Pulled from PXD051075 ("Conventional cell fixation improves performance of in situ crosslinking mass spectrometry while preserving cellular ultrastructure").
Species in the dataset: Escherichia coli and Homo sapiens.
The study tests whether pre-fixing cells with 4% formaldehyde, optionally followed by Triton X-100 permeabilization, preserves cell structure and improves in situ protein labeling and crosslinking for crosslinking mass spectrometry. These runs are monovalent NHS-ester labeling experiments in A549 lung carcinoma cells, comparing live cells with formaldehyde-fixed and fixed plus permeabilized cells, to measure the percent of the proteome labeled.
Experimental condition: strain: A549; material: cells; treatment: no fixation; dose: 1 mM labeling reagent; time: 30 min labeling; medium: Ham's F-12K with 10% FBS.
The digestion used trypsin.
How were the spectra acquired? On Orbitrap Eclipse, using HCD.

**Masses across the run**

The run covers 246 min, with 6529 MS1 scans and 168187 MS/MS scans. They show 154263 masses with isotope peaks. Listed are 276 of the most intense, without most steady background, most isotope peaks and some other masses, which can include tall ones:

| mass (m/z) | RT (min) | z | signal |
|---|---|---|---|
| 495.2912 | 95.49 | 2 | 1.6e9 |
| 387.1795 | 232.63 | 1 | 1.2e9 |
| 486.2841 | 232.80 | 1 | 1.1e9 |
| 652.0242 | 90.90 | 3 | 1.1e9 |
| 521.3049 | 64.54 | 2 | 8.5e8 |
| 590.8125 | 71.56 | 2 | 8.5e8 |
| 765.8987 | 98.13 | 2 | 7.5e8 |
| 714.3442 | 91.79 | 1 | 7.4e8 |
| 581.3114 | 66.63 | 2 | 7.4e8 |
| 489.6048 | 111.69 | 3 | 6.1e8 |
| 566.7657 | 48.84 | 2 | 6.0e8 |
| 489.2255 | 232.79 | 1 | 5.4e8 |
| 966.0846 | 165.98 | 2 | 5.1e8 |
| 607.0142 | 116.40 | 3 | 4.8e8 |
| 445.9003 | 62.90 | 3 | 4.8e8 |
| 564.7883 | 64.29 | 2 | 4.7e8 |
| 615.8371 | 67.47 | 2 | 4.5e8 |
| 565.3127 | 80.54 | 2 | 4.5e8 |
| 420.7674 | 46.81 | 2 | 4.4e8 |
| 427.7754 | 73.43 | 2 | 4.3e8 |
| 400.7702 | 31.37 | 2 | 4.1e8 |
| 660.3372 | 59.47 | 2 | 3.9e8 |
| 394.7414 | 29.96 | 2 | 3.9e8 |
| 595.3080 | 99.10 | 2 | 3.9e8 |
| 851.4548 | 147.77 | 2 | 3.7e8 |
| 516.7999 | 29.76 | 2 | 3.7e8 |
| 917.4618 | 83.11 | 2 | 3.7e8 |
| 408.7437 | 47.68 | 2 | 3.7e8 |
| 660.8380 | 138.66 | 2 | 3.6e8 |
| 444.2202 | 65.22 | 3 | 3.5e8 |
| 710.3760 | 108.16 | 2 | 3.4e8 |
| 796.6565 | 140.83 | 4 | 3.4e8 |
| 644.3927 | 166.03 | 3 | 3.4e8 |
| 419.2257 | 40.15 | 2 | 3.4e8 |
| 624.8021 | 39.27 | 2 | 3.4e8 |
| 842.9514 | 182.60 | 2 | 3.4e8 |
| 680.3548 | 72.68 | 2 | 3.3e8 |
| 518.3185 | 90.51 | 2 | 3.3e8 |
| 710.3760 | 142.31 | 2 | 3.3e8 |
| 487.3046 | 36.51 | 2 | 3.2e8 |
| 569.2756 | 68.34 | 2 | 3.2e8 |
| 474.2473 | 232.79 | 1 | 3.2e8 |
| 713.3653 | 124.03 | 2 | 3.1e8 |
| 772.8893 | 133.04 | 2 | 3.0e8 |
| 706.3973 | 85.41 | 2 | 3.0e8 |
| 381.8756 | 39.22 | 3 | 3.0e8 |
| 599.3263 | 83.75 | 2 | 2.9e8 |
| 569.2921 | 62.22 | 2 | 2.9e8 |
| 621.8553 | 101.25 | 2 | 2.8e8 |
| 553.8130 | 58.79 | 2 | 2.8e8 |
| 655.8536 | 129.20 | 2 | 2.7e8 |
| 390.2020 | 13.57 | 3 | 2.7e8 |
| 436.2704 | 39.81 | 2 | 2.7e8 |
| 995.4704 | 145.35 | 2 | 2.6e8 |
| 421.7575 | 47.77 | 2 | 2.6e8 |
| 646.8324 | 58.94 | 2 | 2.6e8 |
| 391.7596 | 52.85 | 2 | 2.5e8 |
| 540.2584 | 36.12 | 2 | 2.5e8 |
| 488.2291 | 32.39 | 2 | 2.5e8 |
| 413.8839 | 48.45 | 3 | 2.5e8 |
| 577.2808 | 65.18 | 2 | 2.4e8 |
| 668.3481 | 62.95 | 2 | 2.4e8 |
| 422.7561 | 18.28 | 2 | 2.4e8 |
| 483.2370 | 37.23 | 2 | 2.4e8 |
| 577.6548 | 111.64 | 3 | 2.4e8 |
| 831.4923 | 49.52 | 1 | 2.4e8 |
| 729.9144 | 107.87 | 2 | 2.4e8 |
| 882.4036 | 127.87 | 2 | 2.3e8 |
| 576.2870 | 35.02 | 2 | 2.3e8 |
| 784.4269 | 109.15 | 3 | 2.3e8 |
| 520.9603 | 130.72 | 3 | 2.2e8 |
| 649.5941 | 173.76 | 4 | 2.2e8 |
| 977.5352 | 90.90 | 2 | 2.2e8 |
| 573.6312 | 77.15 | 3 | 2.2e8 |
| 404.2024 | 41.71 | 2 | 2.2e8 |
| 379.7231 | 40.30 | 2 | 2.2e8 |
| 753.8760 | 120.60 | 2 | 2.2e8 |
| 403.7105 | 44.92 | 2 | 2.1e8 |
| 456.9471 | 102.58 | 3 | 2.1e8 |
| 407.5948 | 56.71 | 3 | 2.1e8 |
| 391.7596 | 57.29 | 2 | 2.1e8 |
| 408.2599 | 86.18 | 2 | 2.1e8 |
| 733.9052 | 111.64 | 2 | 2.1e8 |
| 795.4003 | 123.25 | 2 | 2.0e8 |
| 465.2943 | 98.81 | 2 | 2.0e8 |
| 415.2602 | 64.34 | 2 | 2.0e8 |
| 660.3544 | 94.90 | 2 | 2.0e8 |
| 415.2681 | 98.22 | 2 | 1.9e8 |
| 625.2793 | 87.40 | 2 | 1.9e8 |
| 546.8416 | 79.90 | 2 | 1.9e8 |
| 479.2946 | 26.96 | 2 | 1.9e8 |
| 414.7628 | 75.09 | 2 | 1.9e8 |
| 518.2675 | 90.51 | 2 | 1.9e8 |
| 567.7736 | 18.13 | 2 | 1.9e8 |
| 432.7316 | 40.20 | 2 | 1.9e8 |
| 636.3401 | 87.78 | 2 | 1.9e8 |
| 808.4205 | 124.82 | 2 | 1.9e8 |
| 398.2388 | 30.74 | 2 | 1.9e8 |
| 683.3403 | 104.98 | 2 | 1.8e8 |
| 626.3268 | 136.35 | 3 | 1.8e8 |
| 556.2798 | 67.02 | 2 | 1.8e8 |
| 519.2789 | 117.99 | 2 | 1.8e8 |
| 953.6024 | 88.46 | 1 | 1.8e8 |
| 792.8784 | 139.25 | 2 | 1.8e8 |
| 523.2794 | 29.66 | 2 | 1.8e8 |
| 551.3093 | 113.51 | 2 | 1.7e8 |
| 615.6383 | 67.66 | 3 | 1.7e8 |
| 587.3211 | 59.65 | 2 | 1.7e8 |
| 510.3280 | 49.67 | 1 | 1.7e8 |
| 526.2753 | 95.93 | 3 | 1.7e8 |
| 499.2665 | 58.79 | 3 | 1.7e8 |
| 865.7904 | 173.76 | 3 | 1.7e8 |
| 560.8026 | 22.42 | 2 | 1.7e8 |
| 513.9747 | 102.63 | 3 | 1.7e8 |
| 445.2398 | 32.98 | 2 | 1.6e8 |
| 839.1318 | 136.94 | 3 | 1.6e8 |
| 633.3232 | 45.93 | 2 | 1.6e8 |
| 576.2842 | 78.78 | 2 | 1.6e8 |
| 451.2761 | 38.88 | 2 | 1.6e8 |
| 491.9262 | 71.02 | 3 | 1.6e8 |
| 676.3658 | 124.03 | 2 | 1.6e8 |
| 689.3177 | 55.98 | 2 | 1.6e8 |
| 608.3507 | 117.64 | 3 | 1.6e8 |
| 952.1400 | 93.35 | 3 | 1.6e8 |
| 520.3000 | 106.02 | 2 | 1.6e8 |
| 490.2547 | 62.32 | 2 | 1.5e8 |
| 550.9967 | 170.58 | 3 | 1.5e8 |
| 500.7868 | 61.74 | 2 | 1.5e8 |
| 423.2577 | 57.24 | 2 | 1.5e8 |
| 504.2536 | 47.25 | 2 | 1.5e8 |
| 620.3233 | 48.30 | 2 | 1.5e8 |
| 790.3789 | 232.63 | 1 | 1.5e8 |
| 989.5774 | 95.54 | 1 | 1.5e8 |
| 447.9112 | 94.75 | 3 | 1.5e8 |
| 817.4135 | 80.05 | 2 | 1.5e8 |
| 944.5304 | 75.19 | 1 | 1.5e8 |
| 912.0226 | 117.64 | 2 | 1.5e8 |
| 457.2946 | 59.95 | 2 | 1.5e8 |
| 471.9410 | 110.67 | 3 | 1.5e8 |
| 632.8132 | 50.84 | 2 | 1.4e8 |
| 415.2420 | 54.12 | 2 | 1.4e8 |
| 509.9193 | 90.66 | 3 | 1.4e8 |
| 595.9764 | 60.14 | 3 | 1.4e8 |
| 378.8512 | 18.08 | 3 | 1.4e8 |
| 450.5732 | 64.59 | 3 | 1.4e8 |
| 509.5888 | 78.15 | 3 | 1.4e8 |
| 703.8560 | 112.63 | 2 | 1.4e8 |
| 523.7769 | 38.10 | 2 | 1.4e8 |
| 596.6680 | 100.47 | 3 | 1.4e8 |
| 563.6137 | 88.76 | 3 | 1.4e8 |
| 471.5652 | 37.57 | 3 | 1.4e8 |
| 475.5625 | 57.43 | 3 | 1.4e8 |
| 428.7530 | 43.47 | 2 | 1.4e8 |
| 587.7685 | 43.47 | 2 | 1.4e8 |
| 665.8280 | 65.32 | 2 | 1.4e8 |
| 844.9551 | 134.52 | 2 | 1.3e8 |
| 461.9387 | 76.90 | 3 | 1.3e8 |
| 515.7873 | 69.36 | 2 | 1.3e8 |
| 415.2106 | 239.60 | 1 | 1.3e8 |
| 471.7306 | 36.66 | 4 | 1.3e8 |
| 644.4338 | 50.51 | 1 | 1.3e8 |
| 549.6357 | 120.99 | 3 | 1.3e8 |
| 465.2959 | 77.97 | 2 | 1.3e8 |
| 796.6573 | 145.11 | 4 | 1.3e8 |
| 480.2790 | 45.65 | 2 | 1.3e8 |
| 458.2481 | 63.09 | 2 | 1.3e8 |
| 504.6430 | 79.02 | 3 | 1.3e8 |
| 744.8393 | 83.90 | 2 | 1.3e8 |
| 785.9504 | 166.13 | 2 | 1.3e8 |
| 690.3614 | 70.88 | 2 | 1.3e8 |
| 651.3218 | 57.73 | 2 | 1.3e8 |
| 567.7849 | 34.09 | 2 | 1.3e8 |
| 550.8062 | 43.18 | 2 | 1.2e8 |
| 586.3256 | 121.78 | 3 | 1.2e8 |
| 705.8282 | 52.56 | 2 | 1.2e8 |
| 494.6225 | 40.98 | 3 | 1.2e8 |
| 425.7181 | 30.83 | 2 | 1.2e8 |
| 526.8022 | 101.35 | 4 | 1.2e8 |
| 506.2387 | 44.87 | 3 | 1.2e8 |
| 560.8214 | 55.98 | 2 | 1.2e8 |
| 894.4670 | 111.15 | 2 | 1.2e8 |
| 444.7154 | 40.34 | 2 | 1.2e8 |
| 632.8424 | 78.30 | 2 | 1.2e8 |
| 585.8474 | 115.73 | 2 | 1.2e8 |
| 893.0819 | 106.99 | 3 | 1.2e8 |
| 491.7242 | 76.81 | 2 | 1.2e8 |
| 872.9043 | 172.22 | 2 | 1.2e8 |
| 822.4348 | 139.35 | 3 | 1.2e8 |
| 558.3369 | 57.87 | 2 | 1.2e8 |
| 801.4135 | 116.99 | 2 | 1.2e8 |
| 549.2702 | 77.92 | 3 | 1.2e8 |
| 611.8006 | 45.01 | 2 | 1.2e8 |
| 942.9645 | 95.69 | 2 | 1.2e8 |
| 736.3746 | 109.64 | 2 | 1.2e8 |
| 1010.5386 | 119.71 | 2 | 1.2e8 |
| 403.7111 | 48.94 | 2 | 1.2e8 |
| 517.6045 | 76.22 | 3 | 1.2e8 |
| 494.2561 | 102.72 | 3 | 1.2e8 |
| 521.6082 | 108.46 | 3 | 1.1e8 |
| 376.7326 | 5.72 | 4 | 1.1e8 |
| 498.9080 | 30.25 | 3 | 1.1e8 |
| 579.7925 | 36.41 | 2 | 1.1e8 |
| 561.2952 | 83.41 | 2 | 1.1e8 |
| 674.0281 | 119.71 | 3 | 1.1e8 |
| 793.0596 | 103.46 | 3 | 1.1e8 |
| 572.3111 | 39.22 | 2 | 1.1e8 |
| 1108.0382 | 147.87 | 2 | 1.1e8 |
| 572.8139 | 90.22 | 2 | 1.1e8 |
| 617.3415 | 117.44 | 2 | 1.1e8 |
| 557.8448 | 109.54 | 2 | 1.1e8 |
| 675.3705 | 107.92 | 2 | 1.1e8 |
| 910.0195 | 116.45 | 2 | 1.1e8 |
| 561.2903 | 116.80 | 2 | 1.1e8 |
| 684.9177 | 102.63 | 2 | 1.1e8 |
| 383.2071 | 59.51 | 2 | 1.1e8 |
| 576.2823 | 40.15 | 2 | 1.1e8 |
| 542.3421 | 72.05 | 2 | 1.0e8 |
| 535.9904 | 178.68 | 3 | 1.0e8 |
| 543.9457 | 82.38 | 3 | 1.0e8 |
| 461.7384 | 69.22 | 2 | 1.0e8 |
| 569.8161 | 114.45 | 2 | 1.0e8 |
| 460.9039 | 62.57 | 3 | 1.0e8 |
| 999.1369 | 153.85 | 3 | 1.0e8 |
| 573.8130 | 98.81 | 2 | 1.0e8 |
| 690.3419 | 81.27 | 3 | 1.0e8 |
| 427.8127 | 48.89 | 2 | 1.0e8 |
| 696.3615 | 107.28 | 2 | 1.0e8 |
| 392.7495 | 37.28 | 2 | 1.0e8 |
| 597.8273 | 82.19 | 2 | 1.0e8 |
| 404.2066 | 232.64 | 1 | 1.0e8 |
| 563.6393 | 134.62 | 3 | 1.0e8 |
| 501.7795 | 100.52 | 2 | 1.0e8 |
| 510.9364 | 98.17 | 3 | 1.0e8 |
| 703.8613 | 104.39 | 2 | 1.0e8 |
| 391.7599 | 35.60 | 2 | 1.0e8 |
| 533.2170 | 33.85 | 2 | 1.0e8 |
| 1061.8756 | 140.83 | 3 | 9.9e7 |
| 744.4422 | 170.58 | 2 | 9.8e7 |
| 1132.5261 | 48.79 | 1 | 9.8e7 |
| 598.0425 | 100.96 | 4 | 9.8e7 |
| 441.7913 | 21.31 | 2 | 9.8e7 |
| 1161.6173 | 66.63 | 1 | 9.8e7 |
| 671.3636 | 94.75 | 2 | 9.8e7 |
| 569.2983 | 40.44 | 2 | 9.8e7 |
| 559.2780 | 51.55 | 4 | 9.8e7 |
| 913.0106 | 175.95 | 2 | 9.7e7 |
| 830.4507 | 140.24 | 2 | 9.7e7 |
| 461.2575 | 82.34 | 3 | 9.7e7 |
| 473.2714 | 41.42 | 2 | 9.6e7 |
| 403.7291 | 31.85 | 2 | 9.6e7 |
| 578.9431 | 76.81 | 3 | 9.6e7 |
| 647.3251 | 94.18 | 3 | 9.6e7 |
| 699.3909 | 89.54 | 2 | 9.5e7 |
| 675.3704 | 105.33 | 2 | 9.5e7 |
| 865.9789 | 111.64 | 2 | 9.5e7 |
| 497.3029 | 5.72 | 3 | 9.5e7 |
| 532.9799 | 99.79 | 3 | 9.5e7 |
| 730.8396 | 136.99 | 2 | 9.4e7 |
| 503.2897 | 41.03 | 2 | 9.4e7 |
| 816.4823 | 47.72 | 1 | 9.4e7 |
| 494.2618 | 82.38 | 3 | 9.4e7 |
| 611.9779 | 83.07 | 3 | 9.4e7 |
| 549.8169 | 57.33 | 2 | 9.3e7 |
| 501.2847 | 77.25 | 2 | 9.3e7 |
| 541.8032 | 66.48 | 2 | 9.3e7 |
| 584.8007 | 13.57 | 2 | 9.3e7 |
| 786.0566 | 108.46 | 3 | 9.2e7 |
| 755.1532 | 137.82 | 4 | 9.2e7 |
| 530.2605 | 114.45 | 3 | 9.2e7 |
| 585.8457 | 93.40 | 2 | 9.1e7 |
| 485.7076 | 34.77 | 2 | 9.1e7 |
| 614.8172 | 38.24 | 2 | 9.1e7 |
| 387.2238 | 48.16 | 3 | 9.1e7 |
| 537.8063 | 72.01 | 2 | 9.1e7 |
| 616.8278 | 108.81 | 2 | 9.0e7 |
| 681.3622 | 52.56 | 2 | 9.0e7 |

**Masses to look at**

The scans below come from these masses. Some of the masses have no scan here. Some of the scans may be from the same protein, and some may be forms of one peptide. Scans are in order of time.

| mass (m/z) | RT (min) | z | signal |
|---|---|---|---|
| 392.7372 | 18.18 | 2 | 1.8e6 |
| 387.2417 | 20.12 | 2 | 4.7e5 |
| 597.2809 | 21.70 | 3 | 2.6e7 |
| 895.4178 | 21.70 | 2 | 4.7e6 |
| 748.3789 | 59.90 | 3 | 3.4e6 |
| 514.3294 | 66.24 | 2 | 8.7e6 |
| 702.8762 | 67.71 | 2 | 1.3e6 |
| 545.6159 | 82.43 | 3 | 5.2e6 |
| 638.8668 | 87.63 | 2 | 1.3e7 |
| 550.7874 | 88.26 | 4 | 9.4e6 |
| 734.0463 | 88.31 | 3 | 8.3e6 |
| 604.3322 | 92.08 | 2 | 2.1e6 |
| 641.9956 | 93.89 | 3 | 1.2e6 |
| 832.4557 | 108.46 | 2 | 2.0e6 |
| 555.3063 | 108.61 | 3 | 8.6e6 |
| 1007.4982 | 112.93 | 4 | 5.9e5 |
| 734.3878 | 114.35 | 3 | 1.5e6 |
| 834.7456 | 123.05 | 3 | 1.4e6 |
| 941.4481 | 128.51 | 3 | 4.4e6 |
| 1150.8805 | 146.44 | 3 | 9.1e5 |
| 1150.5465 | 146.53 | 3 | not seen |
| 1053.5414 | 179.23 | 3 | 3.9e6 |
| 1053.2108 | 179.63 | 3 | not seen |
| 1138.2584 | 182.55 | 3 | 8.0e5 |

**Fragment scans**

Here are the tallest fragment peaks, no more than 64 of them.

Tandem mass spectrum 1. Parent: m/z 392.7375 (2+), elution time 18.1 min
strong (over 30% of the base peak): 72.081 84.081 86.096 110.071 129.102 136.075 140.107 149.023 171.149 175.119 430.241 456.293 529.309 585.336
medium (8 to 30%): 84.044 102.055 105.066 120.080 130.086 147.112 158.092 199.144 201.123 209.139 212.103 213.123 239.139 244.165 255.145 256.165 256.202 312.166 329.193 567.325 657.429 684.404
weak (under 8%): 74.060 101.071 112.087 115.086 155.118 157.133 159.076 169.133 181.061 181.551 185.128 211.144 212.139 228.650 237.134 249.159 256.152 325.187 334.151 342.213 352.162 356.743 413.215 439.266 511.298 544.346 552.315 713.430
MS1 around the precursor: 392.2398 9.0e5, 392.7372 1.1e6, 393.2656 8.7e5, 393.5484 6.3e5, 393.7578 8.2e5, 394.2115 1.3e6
Peak identities: 175.12 y1 +R, 329.19 y3 +GP, 430.24 y4 +T, 529.31 y5 +V, 713.43 y6 +K[+56.0262], 256.17 b2 +AK[+56.0262], 158.09 y1-NH3, 255.15 y2-NH3, 312.17 y3-NH3, 413.22 y4-NH3, 511.30 y5-H2O, 256.15 y5-H2O++, 239.14 b2-NH3, 72.08 V immonium, 74.06 T immonium, 112.09 R-NH3 immonium
Leading candidate: AK[+56.0262]VTGPR - very likely, 90%

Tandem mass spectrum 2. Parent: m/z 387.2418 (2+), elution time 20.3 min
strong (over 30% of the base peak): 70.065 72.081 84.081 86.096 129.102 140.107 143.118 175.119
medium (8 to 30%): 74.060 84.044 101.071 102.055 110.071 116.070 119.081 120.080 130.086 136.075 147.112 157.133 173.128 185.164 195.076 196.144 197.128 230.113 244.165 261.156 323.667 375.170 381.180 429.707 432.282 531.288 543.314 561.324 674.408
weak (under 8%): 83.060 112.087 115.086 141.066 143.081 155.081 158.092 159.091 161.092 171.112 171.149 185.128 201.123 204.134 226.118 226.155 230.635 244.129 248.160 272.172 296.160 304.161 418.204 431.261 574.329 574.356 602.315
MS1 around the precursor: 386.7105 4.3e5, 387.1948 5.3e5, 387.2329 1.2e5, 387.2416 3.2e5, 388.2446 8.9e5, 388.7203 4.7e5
Peak identities: 147.11 y1 +K, 432.28 y4 +TAL, 561.32 y5 +E, 674.41 y6 +L, 129.10 y1-H2O, 130.09 y1-NH3, 543.31 y5-H2O, 185.16 a2, 72.08 V immonium, 74.06 T immonium, 84.04 E-H2O immonium, 84.08 K-NH3 immonium, 86.10 L/I immonium, 102.06 E immonium
Leading candidate: VLETALK - very likely, 85%; VLIEATK - long shot, 10%
More than one sequence is compatible with the scan.

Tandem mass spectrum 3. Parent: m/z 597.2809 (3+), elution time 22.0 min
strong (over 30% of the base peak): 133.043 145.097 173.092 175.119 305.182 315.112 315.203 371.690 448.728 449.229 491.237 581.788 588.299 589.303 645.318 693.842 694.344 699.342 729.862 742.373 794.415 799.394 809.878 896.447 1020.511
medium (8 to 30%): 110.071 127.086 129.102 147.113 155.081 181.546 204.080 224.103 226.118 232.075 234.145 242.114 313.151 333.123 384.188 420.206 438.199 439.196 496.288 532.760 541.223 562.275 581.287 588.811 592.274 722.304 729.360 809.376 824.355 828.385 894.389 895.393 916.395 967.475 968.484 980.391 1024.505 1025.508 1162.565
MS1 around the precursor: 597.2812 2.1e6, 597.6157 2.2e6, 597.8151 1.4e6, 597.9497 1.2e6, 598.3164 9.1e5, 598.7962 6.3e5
Peak identities: 147.11 y1 +K, 234.15 y2 +S, 305.18 y3 +A, 420.21 y4 +D, 588.30 y6 +PA, 645.32 y7 +G, 742.37 y8 +P, 371.69 y8++, 799.39 y9 +G, 896.45 y10 +P, 448.73 y10++, 1024.51 y12 +GA, 581.29 y13++ +H, 693.84 y15++ +PQ, 729.36 y16++ +A, 809.38 y17++ +C[+57.0215], 173.09 b2 +AT, 333.12 b3 +C[+57.0215], 894.39 b9, 129.10 y1-H2O, 155.08 b2-H2O, 315.11 b3-H2O, 145.10 a2, 204.08 C[+57.0215]A-CO internal, 226.12 PQ internal, 232.08 C[+57.0215]A internal, 438.20 PGPAD internal, 491.24 PQHGA internal, 110.07 H immonium, 133.04 C(cam) immonium, 449.23 y10++ M+1, 895.39 b9 M+1
Leading candidate: ATC[+57.0215]APQHGAPGPGPADASK - near certain, 99%

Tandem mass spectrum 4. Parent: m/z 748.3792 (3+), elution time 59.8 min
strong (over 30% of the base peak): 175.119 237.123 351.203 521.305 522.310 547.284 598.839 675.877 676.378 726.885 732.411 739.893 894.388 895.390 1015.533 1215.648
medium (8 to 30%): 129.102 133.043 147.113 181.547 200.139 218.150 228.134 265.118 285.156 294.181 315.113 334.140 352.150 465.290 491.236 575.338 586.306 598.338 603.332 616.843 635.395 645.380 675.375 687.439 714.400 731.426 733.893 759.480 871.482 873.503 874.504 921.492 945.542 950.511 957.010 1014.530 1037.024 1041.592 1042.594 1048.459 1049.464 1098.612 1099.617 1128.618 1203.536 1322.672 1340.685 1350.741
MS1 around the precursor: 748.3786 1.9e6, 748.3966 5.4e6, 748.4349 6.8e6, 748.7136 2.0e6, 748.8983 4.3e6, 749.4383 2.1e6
Peak identities: 147.11 y1 +K, 218.15 y2 +A, 687.44 y6, 873.50 y8 +DA, 1041.59 y10 +PA, 521.31 y10++, 1098.61 y11 +G, 598.34 y12++ +P, 675.38 y14++ +PG, 894.39 b9, 1048.46 b11 +PG, 129.10 y1-H2O, 200.14 y2-H2O, 315.11 b3-H2O, 133.04 C(cam) immonium, 1042.59 y10 M+1, 1099.62 y11 M+1
Leading candidate: ATC[+57.0215]APQHGAPGPGPADASK[+56.0262]VVAK - toss-up, 40%

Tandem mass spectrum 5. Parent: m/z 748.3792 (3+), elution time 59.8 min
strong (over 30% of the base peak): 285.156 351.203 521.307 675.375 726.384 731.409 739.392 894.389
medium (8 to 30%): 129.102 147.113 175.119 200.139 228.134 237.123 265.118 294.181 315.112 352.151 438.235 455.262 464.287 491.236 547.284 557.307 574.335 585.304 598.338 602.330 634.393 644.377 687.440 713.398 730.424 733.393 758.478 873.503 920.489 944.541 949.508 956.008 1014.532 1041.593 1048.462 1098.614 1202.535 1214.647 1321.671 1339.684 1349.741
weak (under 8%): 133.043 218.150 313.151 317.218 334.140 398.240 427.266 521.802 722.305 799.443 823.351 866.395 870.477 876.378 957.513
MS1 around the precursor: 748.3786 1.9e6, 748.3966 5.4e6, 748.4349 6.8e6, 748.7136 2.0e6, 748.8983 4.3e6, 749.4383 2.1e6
Against scan 3, this peptide measures about 453.29 Da heavier. Recurring here: scan 3's b9 and y1. Shifted by that mass: scan 3's y2 to 687.44 (y6 here), y3 to 758.48 (y7 here), y4 to 873.50 (y8 here), y6 to 1041.59 (y10 here), y7 to 1098.61 (y11 here).
Peak identities: 147.11 y1 +K, 218.15 y2 +A, 317.22 y3 +V, 687.44 y6 +SK[+56.0262]V, 758.48 y7 +A, 873.50 y8 +D, 944.54 y9 +A, 1041.59 y10 +P, 1098.61 y11 +G, 598.34 y12++ +P, 1349.74 y14 +PG, 675.38 y14++, 920.49 y19++, 956.01 y20++ +A, 823.35 b8, 894.39 b9 +A, 1048.46 b11 +PG, 1202.54 b13 +PG, 129.10 y1-H2O, 200.14 y2-H2O, 315.11 b3-H2O, 876.38 b9-H2O, 866.40 a9, 491.24 PQHGA internal, 133.04 C(cam) immonium
Leading candidate: ATC[+57.0215]APQHGAPGPGPADASK[+56.0262]VVAK - very likely, 90%

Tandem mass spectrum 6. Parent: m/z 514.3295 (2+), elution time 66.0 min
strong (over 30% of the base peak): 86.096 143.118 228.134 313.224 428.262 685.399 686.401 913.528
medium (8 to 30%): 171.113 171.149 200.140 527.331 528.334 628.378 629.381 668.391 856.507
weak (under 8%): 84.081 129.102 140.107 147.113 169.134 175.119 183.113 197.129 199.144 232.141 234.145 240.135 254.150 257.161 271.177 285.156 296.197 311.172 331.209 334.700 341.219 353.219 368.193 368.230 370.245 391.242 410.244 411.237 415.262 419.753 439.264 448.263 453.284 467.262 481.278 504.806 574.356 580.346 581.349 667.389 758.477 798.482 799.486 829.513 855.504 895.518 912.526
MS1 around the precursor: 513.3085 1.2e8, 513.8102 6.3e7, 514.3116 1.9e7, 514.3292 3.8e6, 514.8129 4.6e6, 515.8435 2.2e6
Peak identities: 147.11 y1 +K, 234.15 y2 +S, 574.36 y6, 758.48 y7 +K[+56.0262], 829.51 y8 +A, 415.26 y8++, 199.14 b2 +VV, 341.22 b7++, 129.10 y1-H2O, 171.15 a2, 84.08 K-NH3 immonium, 86.10 L/I immonium
Leading candidate: VVAK[+56.0262]GLGLSK - toss-up, 55%

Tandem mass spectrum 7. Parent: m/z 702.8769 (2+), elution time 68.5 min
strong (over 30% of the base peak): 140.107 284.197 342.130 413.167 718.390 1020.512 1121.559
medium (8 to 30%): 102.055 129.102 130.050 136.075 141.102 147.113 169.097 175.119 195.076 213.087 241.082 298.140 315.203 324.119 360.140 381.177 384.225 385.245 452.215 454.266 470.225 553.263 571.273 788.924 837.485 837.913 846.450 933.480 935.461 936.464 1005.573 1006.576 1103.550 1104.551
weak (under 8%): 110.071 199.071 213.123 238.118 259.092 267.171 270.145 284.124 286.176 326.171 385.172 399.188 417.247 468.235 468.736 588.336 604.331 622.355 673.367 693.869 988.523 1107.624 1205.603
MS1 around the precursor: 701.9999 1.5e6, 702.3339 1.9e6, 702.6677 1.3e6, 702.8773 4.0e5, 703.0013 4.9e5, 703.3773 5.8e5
Peak identities: 175.12 y1 +R, 417.25 y3 +LE, 718.39 y6 +PGF, 846.45 y7 +Q, 933.48 y8 +S, 1020.51 y9 +S, 1121.56 y10 +T, 284.20 b2 +VK[+56.0262], 385.25 b3 +T, 1103.55 y10-H2O, 267.17 b2-NH3, 454.27 b4-H2O, 693.87 p-H2O++, 102.06 E immonium, 1104.55 y10-H2O M+1
Leading candidate: VK[+56.0262]TSSQPGFLER - very likely, 90%

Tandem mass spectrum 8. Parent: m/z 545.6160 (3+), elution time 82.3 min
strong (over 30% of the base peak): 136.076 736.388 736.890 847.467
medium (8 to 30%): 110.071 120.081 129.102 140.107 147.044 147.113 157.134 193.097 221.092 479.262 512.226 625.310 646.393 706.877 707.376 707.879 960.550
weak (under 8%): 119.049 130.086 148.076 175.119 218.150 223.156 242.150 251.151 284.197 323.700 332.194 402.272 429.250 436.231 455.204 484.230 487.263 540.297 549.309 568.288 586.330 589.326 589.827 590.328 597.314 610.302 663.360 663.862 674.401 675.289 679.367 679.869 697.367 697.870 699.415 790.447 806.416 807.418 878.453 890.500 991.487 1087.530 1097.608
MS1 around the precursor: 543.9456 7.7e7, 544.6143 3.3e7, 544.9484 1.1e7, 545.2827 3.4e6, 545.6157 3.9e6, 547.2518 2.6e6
Peak identities: 147.11 y1 +K, 218.15 y2 +A, 402.27 y3 +K[+56.0262], 646.39 y5 +PF, 323.70 y5++, 790.45 y7 +GS, 847.47 y8 +G, 960.55 y9 +I, 1097.61 y10 +H, 549.31 y10++, 679.37 y12++ +PY, 707.88 y13++ +G, 736.39 y14++ +G, 221.09 b2 +YG, 675.29 b6, 129.10 y1-H2O, 130.09 y1-NH3, 193.10 a2, 223.16 HI-CO internal, 251.15 HI internal, 429.25 PFK[+56.0262] internal, 455.20 GPYH internal, 568.29 PYHIG internal, 625.31 PYHIGG internal, 110.07 H immonium, 120.08 F immonium, 136.08 Y immonium, 679.87 y12++ M+1, 736.89 y14++ M+1
Leading candidate: YGGPYHIGGSPFK[+56.0262]AK - very likely, 90%

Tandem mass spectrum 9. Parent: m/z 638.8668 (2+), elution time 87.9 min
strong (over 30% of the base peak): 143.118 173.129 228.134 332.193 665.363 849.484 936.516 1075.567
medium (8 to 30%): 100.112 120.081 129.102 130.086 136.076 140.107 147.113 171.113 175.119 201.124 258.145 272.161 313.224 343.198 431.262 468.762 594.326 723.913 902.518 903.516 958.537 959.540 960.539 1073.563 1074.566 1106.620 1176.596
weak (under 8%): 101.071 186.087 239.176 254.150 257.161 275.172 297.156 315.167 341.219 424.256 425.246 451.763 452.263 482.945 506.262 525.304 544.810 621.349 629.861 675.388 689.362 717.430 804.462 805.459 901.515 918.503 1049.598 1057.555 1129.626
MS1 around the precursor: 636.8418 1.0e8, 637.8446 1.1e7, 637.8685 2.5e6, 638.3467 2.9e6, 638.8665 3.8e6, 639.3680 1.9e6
Peak identities: 147.11 y1 +K, 275.17 y2 +Q, 332.19 y3 +G, 431.26 y4 +V, 594.33 y5 +Y, 665.36 y6 +A, 849.48 y7 +K[+56.0262], 425.25 y7++, 936.52 y8 +S, 468.76 y8++, 1049.60 y9 +L, 525.30 y9++, 1106.62 y10 +G, 171.11 b2 +GL, 228.13 b3 +G, 341.22 b4 +L, 129.10 y1-H2O, 130.09 y1-NH3, 257.16 y2-H2O, 258.15 y2-NH3, 315.17 y3-NH3, 918.50 y8-H2O, 544.81 y10-H2O++, 143.12 a2, 313.22 a4, 629.86 p-H2O++, 173.13 LS-CO internal, 186.09 GQ internal, 201.12 LS internal, 254.15 SK[+56.0262]-H2O internal, 272.16 SK[+56.0262] internal, 343.20 SK[+56.0262]A internal, 506.26 SK[+56.0262]AY internal, 101.07 Q immonium, 136.08 Y immonium
Leading candidate: GLGLSK[+56.0262]AYVGQK - very likely, 90%

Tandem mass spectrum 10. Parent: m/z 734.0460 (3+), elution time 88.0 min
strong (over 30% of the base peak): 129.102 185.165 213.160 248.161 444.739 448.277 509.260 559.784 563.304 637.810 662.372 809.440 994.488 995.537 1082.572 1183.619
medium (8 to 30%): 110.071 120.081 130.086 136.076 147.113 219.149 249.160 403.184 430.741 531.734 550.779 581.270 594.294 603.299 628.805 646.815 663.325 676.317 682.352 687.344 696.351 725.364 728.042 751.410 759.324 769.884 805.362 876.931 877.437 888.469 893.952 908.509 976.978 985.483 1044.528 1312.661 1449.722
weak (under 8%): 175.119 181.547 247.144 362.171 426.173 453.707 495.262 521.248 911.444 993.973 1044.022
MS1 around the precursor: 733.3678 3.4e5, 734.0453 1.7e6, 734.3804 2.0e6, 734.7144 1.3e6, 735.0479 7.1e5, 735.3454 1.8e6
Peak identities: 147.11 y1 +K, 248.16 y2 +T, 448.28 y4 +SL, 563.30 y5 +D, 662.37 y6 +V, 809.44 y7 +F, 908.51 y8 +V, 995.54 y9 +S, 1082.57 y10 +S, 1183.62 y11 +T, 1312.66 y12 +E, 1449.72 y13 +H, 725.36 y13++, 893.95 y16++ +HSL, 994.49 y18++ +SN, 663.33 y18+++, 1044.02 y19++ +V, 213.16 b2 +LV, 751.41 b7, 888.47 b8 +H, 444.74 b8++, 509.26 b9++ +E, 559.78 b10++ +T, 603.30 b11++ +S, 646.82 b12++ +S, 696.35 b13++ +V, 769.88 b14++ +F, 876.93 b16++ +VD, 129.10 y1-H2O, 130.09 y1-NH3, 985.48 y18-H2O++, 550.78 b10-H2O++, 594.29 b11-H2O++, 637.81 b12-H2O++, 687.34 b13-H2O++, 911.44 b17-H2O++, 185.17 a2, 728.04 p-H2O+++, 219.15 VF-CO internal, 247.14 VF internal, 362.17 FVD internal, 426.17 SNHS internal, 110.07 H immonium, 120.08 F immonium, 877.44 b16++ M+1, 1044.53 y19++ M+1
Leading candidate: LVSNHSLHETSSVFVDSLTK - near certain, 99%

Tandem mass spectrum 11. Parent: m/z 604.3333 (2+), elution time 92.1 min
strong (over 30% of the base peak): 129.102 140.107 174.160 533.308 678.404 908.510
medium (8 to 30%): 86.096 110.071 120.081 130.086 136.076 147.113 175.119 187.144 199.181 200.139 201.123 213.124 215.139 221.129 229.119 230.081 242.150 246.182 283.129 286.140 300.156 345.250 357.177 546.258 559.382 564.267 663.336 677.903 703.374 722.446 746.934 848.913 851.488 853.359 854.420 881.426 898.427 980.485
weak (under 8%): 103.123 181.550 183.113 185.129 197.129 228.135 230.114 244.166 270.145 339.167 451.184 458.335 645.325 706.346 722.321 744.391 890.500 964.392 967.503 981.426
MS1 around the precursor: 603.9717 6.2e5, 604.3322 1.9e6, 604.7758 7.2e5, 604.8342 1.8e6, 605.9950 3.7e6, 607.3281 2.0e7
Peak identities: 147.11 y1 +K, 246.18 y2 +V, 345.25 y3 +V, 458.34 y4 +L, 559.38 y5 +T, 722.45 y6 +Y, 851.49 y7 +E, 908.51 y8 +G, 300.16 b2 +DK[+56.0262], 357.18 b3 +G, 129.10 y1-H2O, 130.09 y1-NH3, 890.50 y8-H2O, 283.13 b2-NH3, 339.17 b3-H2O, 451.18 GEYT internal, 86.10 L/I immonium, 136.08 Y immonium
Leading candidate: DK[+56.0262]GEYTLVVK - very likely, 90%

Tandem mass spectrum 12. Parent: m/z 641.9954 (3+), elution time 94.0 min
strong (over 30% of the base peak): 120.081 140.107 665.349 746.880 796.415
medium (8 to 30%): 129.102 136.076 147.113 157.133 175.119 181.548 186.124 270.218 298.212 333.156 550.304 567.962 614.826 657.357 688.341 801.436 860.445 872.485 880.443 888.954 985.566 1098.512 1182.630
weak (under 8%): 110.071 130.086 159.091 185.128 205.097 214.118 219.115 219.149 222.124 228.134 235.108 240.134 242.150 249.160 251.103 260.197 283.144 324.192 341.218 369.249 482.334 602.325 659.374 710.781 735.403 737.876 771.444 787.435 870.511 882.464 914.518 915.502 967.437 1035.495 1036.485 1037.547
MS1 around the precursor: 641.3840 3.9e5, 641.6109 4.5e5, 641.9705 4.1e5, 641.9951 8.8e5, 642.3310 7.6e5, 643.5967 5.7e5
Peak identities: 175.12 y1 +R, 688.34 y6, 550.30 y9++ +AK[+56.0262]R, 614.83 y10++ +E, 665.35 y11++ +T, 746.88 y12++ +Y, 796.42 y13++ +V, 860.45 y14++ +Q, 888.95 y15++ +G, 205.10 b2 +FG, 333.16 b3 +Q, 737.88 y12-H2O++, 880.44 y15-NH3++, 228.13 QV internal, 120.08 F immonium, 136.08 Y immonium
Leading candidate: FGQVYTEAK[+56.0262]RPPGFDR - very likely, 85%

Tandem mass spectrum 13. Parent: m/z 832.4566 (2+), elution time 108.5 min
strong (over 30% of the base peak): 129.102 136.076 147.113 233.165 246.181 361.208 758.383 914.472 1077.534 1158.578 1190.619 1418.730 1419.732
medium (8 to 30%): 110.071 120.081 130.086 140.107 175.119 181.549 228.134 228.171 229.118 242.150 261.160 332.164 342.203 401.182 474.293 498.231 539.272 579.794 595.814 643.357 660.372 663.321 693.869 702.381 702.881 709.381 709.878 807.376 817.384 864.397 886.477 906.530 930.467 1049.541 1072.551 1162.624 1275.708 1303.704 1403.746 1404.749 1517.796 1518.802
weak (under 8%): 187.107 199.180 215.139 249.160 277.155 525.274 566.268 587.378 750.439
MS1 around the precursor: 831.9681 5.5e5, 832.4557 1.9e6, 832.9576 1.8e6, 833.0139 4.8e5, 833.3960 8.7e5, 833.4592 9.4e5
Peak identities: 147.11 y1 +K, 246.18 y2 +V, 361.21 y3 +D, 474.29 y4 +I, 587.38 y5 +L, 750.44 y6 +Y, 906.53 y8 +GV, 1403.75 y12, 702.38 y12++, 261.16 b2 +FI, 643.36 b5 +PRE, 758.38 b6 +N[+0.9840], 914.47 b8 +GV, 1077.53 b9 +Y, 539.27 b9++, 1190.62 b10 +L, 595.81 b10++, 1303.70 b11 +I, 1418.73 b12 +D, 1517.80 b13 +V, 129.10 y1-H2O, 130.09 y1-NH3, 228.17 y2-H2O, 693.87 y12-NH3++, 233.17 a2, 886.48 a8, 1049.54 a9, 1162.62 a10, 1275.71 a11, 229.12 ID internal, 249.16 YL-CO internal, 277.16 YL internal, 342.20 LID internal, 498.23 PREN[+0.9840] internal, 120.08 F immonium, 136.08 Y immonium, 702.88 y12++ M+1, 1404.75 y12 M+1, 1419.73 b12 M+1, 1518.80 b13 M+1
Leading candidate: FIPREN[+0.9840]GVYLIDVK - near certain, 99%

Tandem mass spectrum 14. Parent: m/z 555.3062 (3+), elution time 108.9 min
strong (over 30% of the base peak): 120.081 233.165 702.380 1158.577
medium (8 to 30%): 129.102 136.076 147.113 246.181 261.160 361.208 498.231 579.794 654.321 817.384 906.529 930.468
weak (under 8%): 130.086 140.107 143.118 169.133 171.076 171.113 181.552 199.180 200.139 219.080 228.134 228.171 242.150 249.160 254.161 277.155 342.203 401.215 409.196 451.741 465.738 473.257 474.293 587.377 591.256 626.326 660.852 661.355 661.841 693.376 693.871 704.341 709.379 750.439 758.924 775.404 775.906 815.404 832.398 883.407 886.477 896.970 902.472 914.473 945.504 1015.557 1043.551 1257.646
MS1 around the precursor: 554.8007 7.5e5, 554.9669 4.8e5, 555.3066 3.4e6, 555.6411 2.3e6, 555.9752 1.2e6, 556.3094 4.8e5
The same neutral mass as scan 13, at another charge and at about the same time. Shared peaks include scan 13's y1, y2, y3, y4, y5, y6, y8 and y12++.
Peak identities: 147.11 y1 +K, 246.18 y2 +V, 361.21 y3 +D, 474.29 y4 +I, 587.38 y5 +L, 750.44 y6 +Y, 906.53 y8 +GV, 702.38 y12++, 758.92 y13++ +I, 261.16 b2 +FI, 815.40 b7, 914.47 b8 +V, 129.10 y1-H2O, 130.09 y1-NH3, 228.17 y2-H2O, 693.38 y12-H2O++, 693.87 y12-NH3++, 626.33 b5-NH3, 233.17 a2, 886.48 a8, 249.16 YL-CO internal, 254.16 PR internal, 277.16 YL internal, 342.20 LID internal, 498.23 PREN[+0.9840] internal, 654.32 PREN[+0.9840]GV internal, 120.08 F immonium, 136.08 Y immonium
Leading candidate: FIPREN[+0.9840]GVYLIDVK - very likely, 95%

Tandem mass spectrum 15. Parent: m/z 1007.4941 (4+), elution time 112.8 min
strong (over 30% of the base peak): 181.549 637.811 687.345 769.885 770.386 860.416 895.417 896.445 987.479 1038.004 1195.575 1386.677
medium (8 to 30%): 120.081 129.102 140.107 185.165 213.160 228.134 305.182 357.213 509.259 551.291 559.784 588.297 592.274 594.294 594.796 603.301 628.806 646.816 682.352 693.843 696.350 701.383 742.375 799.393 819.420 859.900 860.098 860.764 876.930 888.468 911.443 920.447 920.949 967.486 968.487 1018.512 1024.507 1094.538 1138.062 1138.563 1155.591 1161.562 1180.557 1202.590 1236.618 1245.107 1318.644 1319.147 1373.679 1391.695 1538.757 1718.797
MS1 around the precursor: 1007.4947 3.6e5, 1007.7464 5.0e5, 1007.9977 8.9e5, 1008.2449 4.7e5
Relative to scan 10, this peptide measures about 1826.83 Da heavier. Recurring here: that scan's b8, b9++, b10++, b11++, b12++, b13++, b14++ and b16++.
Peak identities: 305.18 y3 +ASK, 588.30 y6 +PAD, 742.38 y8 +PG, 799.39 y9 +G, 896.45 y10 +P, 967.49 y11 +A, 1024.51 y12 +G, 1161.56 y13 +H, 1386.68 y15 +PQ, 693.84 y15++, 1718.80 y18 +TC[+57.0215]A, 859.90 y18++, 895.42 y19++ +A, 987.48 y20++ +K[+56.0262], 1038.00 y21++ +T, 1094.54 y22++ +L, 1138.06 y23++ +S, 1195.58 y24++ +D, 1245.11 y25++ +V, 1318.64 y26++ +F, 213.16 b2 +LV, 551.29 b5 +SNH, 888.47 b8 +SLH, 509.26 b9++ +E, 559.78 b10++ +T, 603.30 b11++ +S, 646.82 b12++ +S, 1391.70 b13 +V, 696.35 b13++, 1538.76 b14 +F, 769.89 b14++, 819.42 b15++ +V, 876.93 b16++ +D, 920.45 b17++ +S, 129.10 y1-H2O, 594.29 b11-H2O++, 637.81 b12-H2O++, 1373.68 b13-H2O, 687.35 b13-H2O++, 911.44 b17-H2O++, 968.49 b18-NH3++, 1018.51 b19-H2O++, 185.17 a2, 357.21 TK[+56.0262]A internal, 120.08 F immonium, 594.80 b11-H2O++ M+1, 770.39 b14++ M+1, 920.95 b17++ M+1, 1138.56 y23++ M+1, 1319.15 y26++ M+1
Leading candidate: LVSNHSLHETSSVFVDSLTK[+56.0262]ATC[+57.0215]APQHGAPGPGPADASK - very likely, 90%

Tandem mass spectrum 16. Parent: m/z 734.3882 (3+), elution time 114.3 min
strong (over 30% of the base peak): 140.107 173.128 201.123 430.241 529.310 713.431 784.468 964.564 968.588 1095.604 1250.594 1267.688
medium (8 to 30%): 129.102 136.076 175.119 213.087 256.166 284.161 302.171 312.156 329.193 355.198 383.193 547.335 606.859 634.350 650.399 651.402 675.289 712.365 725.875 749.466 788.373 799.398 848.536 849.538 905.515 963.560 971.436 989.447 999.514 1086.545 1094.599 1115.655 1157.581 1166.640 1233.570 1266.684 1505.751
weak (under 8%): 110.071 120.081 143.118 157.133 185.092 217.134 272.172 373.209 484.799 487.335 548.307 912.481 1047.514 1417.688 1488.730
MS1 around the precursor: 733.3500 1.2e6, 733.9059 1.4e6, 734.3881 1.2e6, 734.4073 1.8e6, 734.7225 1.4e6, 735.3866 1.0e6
Compared with scan 8, this peptide measures about 566.32 Da heavier. Shared peaks include scan 8's b6. Moved by the same mass, divided by the ion's charge: that scan's y1 to 713.43 (y6 here), y2 to 784.47 (y7 here), y3 to 968.59 (y8 here), y5++ to 606.86 (y10++ here).
Peak identities: 175.12 y1 +R, 272.17 y2 +P, 329.19 y3 +G, 430.24 y4 +T, 529.31 y5 +V, 713.43 y6 +K[+56.0262], 784.47 y7 +A, 968.59 y8 +K[+56.0262], 484.80 y8++, 1115.66 y9 +F, 606.86 y10++ +P, 675.29 b6, 788.37 b7 +I, 989.45 b10 +GGS, 1233.57 b12 +PF, 1417.69 b13 +K[+56.0262], 1488.73 b14 +A, 971.44 b10-H2O, 355.20 VTGP internal, 110.07 H immonium, 120.08 F immonium, 136.08 Y immonium
Leading candidate: YGGPYHIGGSPFK[+56.0262]AK[+56.0262]VTGPR - very likely, 90%

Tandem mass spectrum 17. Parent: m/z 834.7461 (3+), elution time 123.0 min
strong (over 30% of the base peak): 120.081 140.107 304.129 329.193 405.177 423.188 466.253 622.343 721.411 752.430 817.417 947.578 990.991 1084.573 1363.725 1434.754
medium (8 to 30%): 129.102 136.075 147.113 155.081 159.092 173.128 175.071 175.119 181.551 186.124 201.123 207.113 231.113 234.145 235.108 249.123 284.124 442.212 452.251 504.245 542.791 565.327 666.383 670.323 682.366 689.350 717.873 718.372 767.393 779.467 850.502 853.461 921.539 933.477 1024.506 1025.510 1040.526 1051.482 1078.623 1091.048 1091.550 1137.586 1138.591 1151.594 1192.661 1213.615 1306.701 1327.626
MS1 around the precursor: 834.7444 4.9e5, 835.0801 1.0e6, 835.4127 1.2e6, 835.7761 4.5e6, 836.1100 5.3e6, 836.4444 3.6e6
Peak identities: 175.12 y1 +R, 329.19 y3 +GP, 466.25 y4 +H, 622.34 y6 +GV, 721.41 y7 +V, 947.58 y9 +LL, 1078.62 y10 +M, 1192.66 y11 +N, 1306.70 y12 +N, 1363.73 y13 +G, 682.37 y13++, 1434.75 y14 +A, 853.46 y16++ +SK[+56.0262], 933.48 y17++ +C[+57.0215], 990.99 y18++ +D, 1040.53 y19++ +V, 1091.05 y20++ +T, 175.07 b2 +SS, 423.19 b4 +FT, 304.13 b3-H2O, 405.18 b4-H2O, 504.25 b5-H2O, 155.08 GP internal, 173.13 TV-CO internal, 201.12 TV internal, 207.11 SF-CO internal, 231.11 FT-H2O internal, 235.11 SF internal, 249.12 FT internal, 120.08 F immonium, 1091.55 y20++ M+1
Leading candidate: SSFTVDC[+57.0215]SK[+56.0262]AGNNMLLVGVHGPR - very likely, 90%

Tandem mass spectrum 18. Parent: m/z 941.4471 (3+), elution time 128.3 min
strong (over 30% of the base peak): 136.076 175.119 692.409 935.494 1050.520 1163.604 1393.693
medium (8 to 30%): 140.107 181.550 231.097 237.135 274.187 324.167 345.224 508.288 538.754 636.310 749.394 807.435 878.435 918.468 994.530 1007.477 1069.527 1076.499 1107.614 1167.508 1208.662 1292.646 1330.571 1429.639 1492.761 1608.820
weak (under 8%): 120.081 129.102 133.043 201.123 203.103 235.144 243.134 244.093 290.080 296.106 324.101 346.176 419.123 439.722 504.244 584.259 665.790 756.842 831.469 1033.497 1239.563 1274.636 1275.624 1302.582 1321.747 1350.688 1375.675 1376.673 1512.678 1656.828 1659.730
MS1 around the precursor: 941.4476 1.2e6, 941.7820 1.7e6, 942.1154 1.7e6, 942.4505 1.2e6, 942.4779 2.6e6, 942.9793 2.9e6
Peak identities: 175.12 y1 +R, 274.19 y2 +V, 345.22 y3 +A, 508.29 y4 +Y, 692.41 y5 +K[+56.0262], 807.44 y6 +D, 935.49 y7 +Q, 1050.52 y8 +D, 1163.60 y9 +I, 1292.65 y10 +E, 1393.69 y11 +T, 1492.76 y12 +V, 237.14 b2 +VH, 324.17 b3 +S, 636.31 b7, 749.39 b8 +L, 878.44 b9 +E, 439.72 b9++, 1007.48 b10 +E, 504.24 b10++, 1167.51 b11 +C[+57.0215], 584.26 b11++, 1330.57 b12 +Y, 665.79 b12++, 1429.64 b13 +V, 1659.73 b15 +TE, 1239.56 b21++, 918.47 y7-NH3, 1033.50 y8-NH3, 1274.64 y10-H2O, 1275.62 y10-NH3, 1375.68 y11-H2O, 1376.67 y11-NH3, 1512.68 b14-H2O, 756.84 b14-H2O++, 1302.58 a12, 201.12 VT internal, 203.10 TE-CO internal, 231.10 TE internal, 243.13 LE internal, 244.09 DQ internal, 290.08 EC[+57.0215] internal, 296.11 C[+57.0215]Y-CO internal, 324.10 C[+57.0215]Y internal, 419.12 EEC[+57.0215] internal, 133.04 C(cam) immonium, 136.08 Y immonium
Leading candidate: VHSPSGALEEC[+57.0215]YVTEIDQDK[+56.0262]YAVR - very likely, 90%

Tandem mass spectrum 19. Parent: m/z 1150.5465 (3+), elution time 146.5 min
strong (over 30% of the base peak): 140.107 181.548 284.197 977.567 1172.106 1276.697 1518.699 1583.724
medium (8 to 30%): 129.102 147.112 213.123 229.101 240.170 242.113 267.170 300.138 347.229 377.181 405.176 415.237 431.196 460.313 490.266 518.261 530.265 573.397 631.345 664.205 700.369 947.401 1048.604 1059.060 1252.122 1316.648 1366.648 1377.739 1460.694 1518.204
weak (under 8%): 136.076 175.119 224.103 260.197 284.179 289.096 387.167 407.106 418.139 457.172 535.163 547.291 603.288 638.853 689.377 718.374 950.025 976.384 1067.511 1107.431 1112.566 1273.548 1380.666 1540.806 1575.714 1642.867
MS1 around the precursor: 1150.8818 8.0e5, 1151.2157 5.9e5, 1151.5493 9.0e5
Peak identities: 147.11 y1 +K, 260.20 y2 +I, 347.23 y3 +S, 460.31 y4 +I, 573.40 y5 +L, 977.57 y9, 1048.60 y10 +A, 1276.70 y12 +PM, 638.85 y12++, 1377.74 y13 +T, 689.38 y13++, 1540.81 y14 +Y, 1059.06 y19++, 1172.11 y21++ +PE, 1252.12 y22++ +C[+57.0215], 1316.65 y23++ +E, 1380.67 y24++ +Q, 1460.69 y25++ +C[+57.0215], 1518.20 y26++ +D, 1583.72 y27++ +M, 284.20 b2 +VK[+56.0262], 415.24 b3 +M, 530.27 b4 +D, 947.40 b7 +C[+57.0215]QE, 1107.43 b8 +C[+57.0215], 129.10 y1-H2O, 267.17 b2-NH3, 224.10 PGS-H2O internal, 229.10 PM internal, 242.11 PGS internal, 289.10 C[+57.0215]Q internal, 300.14 PMA internal, 405.18 PGSY internal, 407.11 MDC[+57.0215] internal, 418.14 C[+57.0215]QE internal, 431.20 K[+56.0262]MD internal, 518.26 PGSYL internal, 535.16 MDC[+57.0215]Q internal, 603.29 PEGYR internal, 631.35 PGSYLI internal, 136.08 Y immonium, 1518.70 y26++ M+1
Leading candidate: VK[+56.0262]MDC[+57.0215]QEC[+57.0215]PEGYRVTYTPMAPGSYLISIK - very likely, 90%

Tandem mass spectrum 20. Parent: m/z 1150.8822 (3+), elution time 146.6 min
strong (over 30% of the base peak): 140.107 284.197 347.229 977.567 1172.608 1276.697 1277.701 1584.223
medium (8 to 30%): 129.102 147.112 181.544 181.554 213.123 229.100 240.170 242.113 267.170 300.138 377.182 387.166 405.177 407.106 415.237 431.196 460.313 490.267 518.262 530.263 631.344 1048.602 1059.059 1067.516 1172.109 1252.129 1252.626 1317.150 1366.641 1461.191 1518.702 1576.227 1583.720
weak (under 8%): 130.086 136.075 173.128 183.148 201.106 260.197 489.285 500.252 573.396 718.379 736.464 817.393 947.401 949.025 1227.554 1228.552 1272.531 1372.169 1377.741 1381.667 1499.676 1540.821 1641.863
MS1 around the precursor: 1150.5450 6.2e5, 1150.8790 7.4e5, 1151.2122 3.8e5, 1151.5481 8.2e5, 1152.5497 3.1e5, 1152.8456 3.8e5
Peak identities: 147.11 y1 +K, 260.20 y2 +I, 347.23 y3 +S, 460.31 y4 +I, 573.40 y5 +L, 736.46 y6 +Y, 977.57 y9 +PGS, 489.29 y9++, 1048.60 y10 +A, 1276.70 y12 +PM, 1377.74 y13 +T, 1540.82 y14 +Y, 1641.86 y15 +T, 949.03 y17++ +RV, 1059.06 y19++ +GY, 1172.11 y21++ +PE, 1252.13 y22++ +C[+57.0215], 1583.72 y27++, 284.20 b2 +VK[+56.0262], 415.24 b3 +M, 530.26 b4 +D, 947.40 b7 +C[+57.0215]QE, 129.10 y1-H2O, 130.09 y1-NH3, 1372.17 y24-NH3++, 267.17 b2-NH3, 201.11 PM-CO internal, 229.10 PM internal, 242.11 PGS internal, 300.14 PMA internal, 405.18 PGSY internal, 407.11 MDC[+57.0215] internal, 431.20 K[+56.0262]MD internal, 518.26 PGSYL internal, 631.34 PGSYLI internal, 136.08 Y immonium, 1172.61 y21++ M+1, 1252.63 y22++ M+1, 1277.70 y12 M+1, 1584.22 y27++ M+1
Leading candidate: VK[+56.0262]MDC[+57.0215]QEC[+57.0215]PEGYRVTYTPMAPGSYLISIK as its M+1 isotope - very likely, 90%

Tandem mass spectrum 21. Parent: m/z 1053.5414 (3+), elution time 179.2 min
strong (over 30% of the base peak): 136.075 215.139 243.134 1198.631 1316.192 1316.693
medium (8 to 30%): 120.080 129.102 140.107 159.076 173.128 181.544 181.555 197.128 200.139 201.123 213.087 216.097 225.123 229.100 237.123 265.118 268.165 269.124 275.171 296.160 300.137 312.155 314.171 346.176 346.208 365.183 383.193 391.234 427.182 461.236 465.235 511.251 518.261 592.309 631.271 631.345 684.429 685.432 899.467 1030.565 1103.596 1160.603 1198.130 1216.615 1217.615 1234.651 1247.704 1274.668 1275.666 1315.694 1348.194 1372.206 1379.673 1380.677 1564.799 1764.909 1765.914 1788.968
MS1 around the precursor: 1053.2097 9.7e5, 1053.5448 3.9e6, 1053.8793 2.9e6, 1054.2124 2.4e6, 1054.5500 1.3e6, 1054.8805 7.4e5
Peak identities: 391.23 y3 +PFK, 592.31 y6 +GGS, 1216.62 y12, 1379.67 y13 +Y, 1564.80 y14 +K[+57.0215], 1764.91 y16 +SI, 1198.13 y22++, 201.12 b2 +VT, 465.24 b4 +YT, 129.10 y1-H2O, 461.24 y4-NH3, 518.26 y5-NH3, 346.18 b3-H2O, 173.13 a2, 300.14 PMA internal, 631.35 PGSYLI internal, 120.08 F immonium, 136.08 Y immonium, 1198.63 y22++ M+1, 1217.62 y12 M+1, 1765.91 y16 M+1
Leading candidate: VTYTPMAPGSYLISIK[+57.0215]YGGPYHIGGSPFK - long shot, 35%

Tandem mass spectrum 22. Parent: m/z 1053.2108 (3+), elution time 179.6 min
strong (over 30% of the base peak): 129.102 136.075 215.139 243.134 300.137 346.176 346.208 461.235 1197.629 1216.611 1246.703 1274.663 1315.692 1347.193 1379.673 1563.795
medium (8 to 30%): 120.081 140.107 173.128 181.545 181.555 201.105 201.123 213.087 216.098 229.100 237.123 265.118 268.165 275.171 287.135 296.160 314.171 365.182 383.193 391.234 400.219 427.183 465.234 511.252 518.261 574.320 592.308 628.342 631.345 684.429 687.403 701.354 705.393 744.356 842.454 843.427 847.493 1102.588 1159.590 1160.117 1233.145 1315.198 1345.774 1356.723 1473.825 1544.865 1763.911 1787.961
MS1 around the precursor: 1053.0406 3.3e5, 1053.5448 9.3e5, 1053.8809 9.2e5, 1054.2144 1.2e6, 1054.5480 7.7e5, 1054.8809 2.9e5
Peak identities: 391.23 y3 +PFK, 592.31 y6 +GGS, 705.39 y7 +I, 842.45 y8 +H, 1159.59 y11 +GPY, 1216.61 y12 +G, 1379.67 y13 +Y, 1563.80 y14 +K[+56.0262], 1763.91 y16 +SI, 1197.63 y22++, 1233.15 y23++ +A, 1347.19 y25++ +PM, 201.12 b2 +VT, 465.23 b4 +YT, 129.10 y1-H2O, 461.24 y4-NH3, 518.26 y5-NH3, 346.18 b3-H2O, 173.13 a2, 201.11 PM-CO internal, 229.10 PM internal, 237.12 TY-CO internal, 265.12 TY internal, 300.14 PMA internal, 631.35 PGSYLI internal, 120.08 F immonium, 136.08 Y immonium
Leading candidate: VTYTPMAPGSYLISIK[+56.0262]YGGPYHIGGSPFK - very likely, 90%

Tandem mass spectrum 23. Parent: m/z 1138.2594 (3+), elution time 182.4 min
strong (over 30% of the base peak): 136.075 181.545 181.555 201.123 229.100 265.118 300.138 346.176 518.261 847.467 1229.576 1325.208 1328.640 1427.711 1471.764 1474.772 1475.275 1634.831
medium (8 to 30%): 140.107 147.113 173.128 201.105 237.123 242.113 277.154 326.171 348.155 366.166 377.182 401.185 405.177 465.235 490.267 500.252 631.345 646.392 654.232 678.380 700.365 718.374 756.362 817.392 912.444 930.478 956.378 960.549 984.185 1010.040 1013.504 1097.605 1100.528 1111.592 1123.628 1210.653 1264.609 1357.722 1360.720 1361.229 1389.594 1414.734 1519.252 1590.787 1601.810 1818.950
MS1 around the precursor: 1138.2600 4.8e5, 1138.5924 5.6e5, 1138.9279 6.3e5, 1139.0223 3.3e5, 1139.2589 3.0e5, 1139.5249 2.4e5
Against scan 22, this peptide measures about 255.15 Da heavier. The peaks in common include scan 22's b2 and b4. Shifted by that mass: that scan's y3 to 646.39 (y5 here), y6 to 847.47 (y8 here), y7 to 960.55 (y9 here), y8 to 1097.61 (y10 here), y11 to 1414.73 (y13 here).
Peak identities: 147.11 y1 +K, 646.39 y5, 847.47 y8 +GGS, 960.55 y9 +I, 1097.61 y10 +H, 1357.72 y12 +PY, 1414.73 y13 +G, 1471.76 y14 +G, 1634.83 y15 +Y, 1818.95 y16 +K[+56.0262], 1010.04 y18++ +SI, 1325.21 y24++, 1360.72 y25++ +A, 1474.77 y27++ +PM, 201.12 b2 +VT, 465.24 b4 +YT, 346.18 b3-H2O, 173.13 a2, 242.11 PGS internal, 300.14 PMA internal, 348.16 TYT-H2O internal, 366.17 TYT internal, 401.19 TPMA internal, 405.18 PGSY internal, 518.26 PGSYL internal, 631.35 PGSYLI internal, 136.08 Y immonium, 1361.23 y25++ M+1, 1475.28 y27++ M+1
Leading candidate: VTYTPMAPGSYLISIK[+56.0262]YGGPYHIGGSPFK[+56.0262]AK - very likely, 90%

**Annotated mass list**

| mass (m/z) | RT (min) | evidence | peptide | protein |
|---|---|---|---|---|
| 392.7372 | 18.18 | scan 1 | AK[+56.0262]VTGPR | FLNA (or a close relative) |
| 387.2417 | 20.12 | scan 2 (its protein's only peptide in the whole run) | VLETALK | ADGRE3 (rests on one peptide) |
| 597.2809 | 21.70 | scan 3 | ATC[+57.0215]APQHGAPGPGPADASK | FLNA |
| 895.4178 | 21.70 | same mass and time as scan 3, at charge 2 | ATC[+57.0215]APQHGAPGPGPADASK | FLNA |
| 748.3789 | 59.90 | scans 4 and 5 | ATC[+57.0215]APQHGAPGPGPADASK[+56.0262]VVAK | FLNA |
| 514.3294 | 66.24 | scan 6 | VVAK[+56.0262]GLGLSK (uncertain) | FLNA, if the peptide is right |
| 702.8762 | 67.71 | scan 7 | VK[+56.0262]TSSQPGFLER | TMEM43 |
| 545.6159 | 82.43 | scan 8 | YGGPYHIGGSPFK[+56.0262]AK | FLNA |
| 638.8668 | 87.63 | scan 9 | GLGLSK[+56.0262]AYVGQK | FLNA |
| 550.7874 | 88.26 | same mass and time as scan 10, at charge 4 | LVSNHSLHETSSVFVDSLTK | FLNA |
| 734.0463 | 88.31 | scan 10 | LVSNHSLHETSSVFVDSLTK | FLNA |
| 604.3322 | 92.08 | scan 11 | DK[+56.0262]GEYTLVVK | FLNA |
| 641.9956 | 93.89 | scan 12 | FGQVYTEAK[+56.0262]RPPGFDR | STT3A |
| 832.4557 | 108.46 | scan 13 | FIPREN[+0.9840]GVYLIDVK | FLNA |
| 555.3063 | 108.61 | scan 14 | FIPREN[+0.9840]GVYLIDVK | FLNA |
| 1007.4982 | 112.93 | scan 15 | LVSNHSLHETSSVFVDSLTK[+56.0262]ATC[+57.0215]APQHGAPGPGPADASK | FLNA |
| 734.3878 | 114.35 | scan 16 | YGGPYHIGGSPFK[+56.0262]AK[+56.0262]VTGPR | FLNA |
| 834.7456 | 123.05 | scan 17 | SSFTVDC[+57.0215]SK[+56.0262]AGNNMLLVGVHGPR | FLNA |
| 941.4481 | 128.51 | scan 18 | VHSPSGALEEC[+57.0215]YVTEIDQDK[+56.0262]YAVR | FLNA |
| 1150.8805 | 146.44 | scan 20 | VK[+56.0262]MDC[+57.0215]QEC[+57.0215]PEGYRVTYTPMAPGSYLISIK as its M+1 isotope | FLNA |
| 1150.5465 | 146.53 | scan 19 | VK[+56.0262]MDC[+57.0215]QEC[+57.0215]PEGYRVTYTPMAPGSYLISIK | FLNA |
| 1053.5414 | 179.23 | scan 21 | VTYTPMAPGSYLISIK[+57.0215]YGGPYHIGGSPFK (only a guess) | FLNA, if the peptide is right |
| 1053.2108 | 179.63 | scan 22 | VTYTPMAPGSYLISIK[+56.0262]YGGPYHIGGSPFK | FLNA |
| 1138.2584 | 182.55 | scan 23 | VTYTPMAPGSYLISIK[+56.0262]YGGPYHIGGSPFK[+56.0262]AK | FLNA |

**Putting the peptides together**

- Scans 1, 3, 5, 8, 9, 10, 11, 13, 14, 15, 16, 17, 18, 19, 20, 22 and 23: 15 peptides of Filamin-A (FLNA, P21333). These scans cover residues 2368-2405, 2472-2598 and 2622-2631 of its 2647 residues. 1 of the peptides could also come from a close relative. Scans 4, 6 and 21 may belong here too.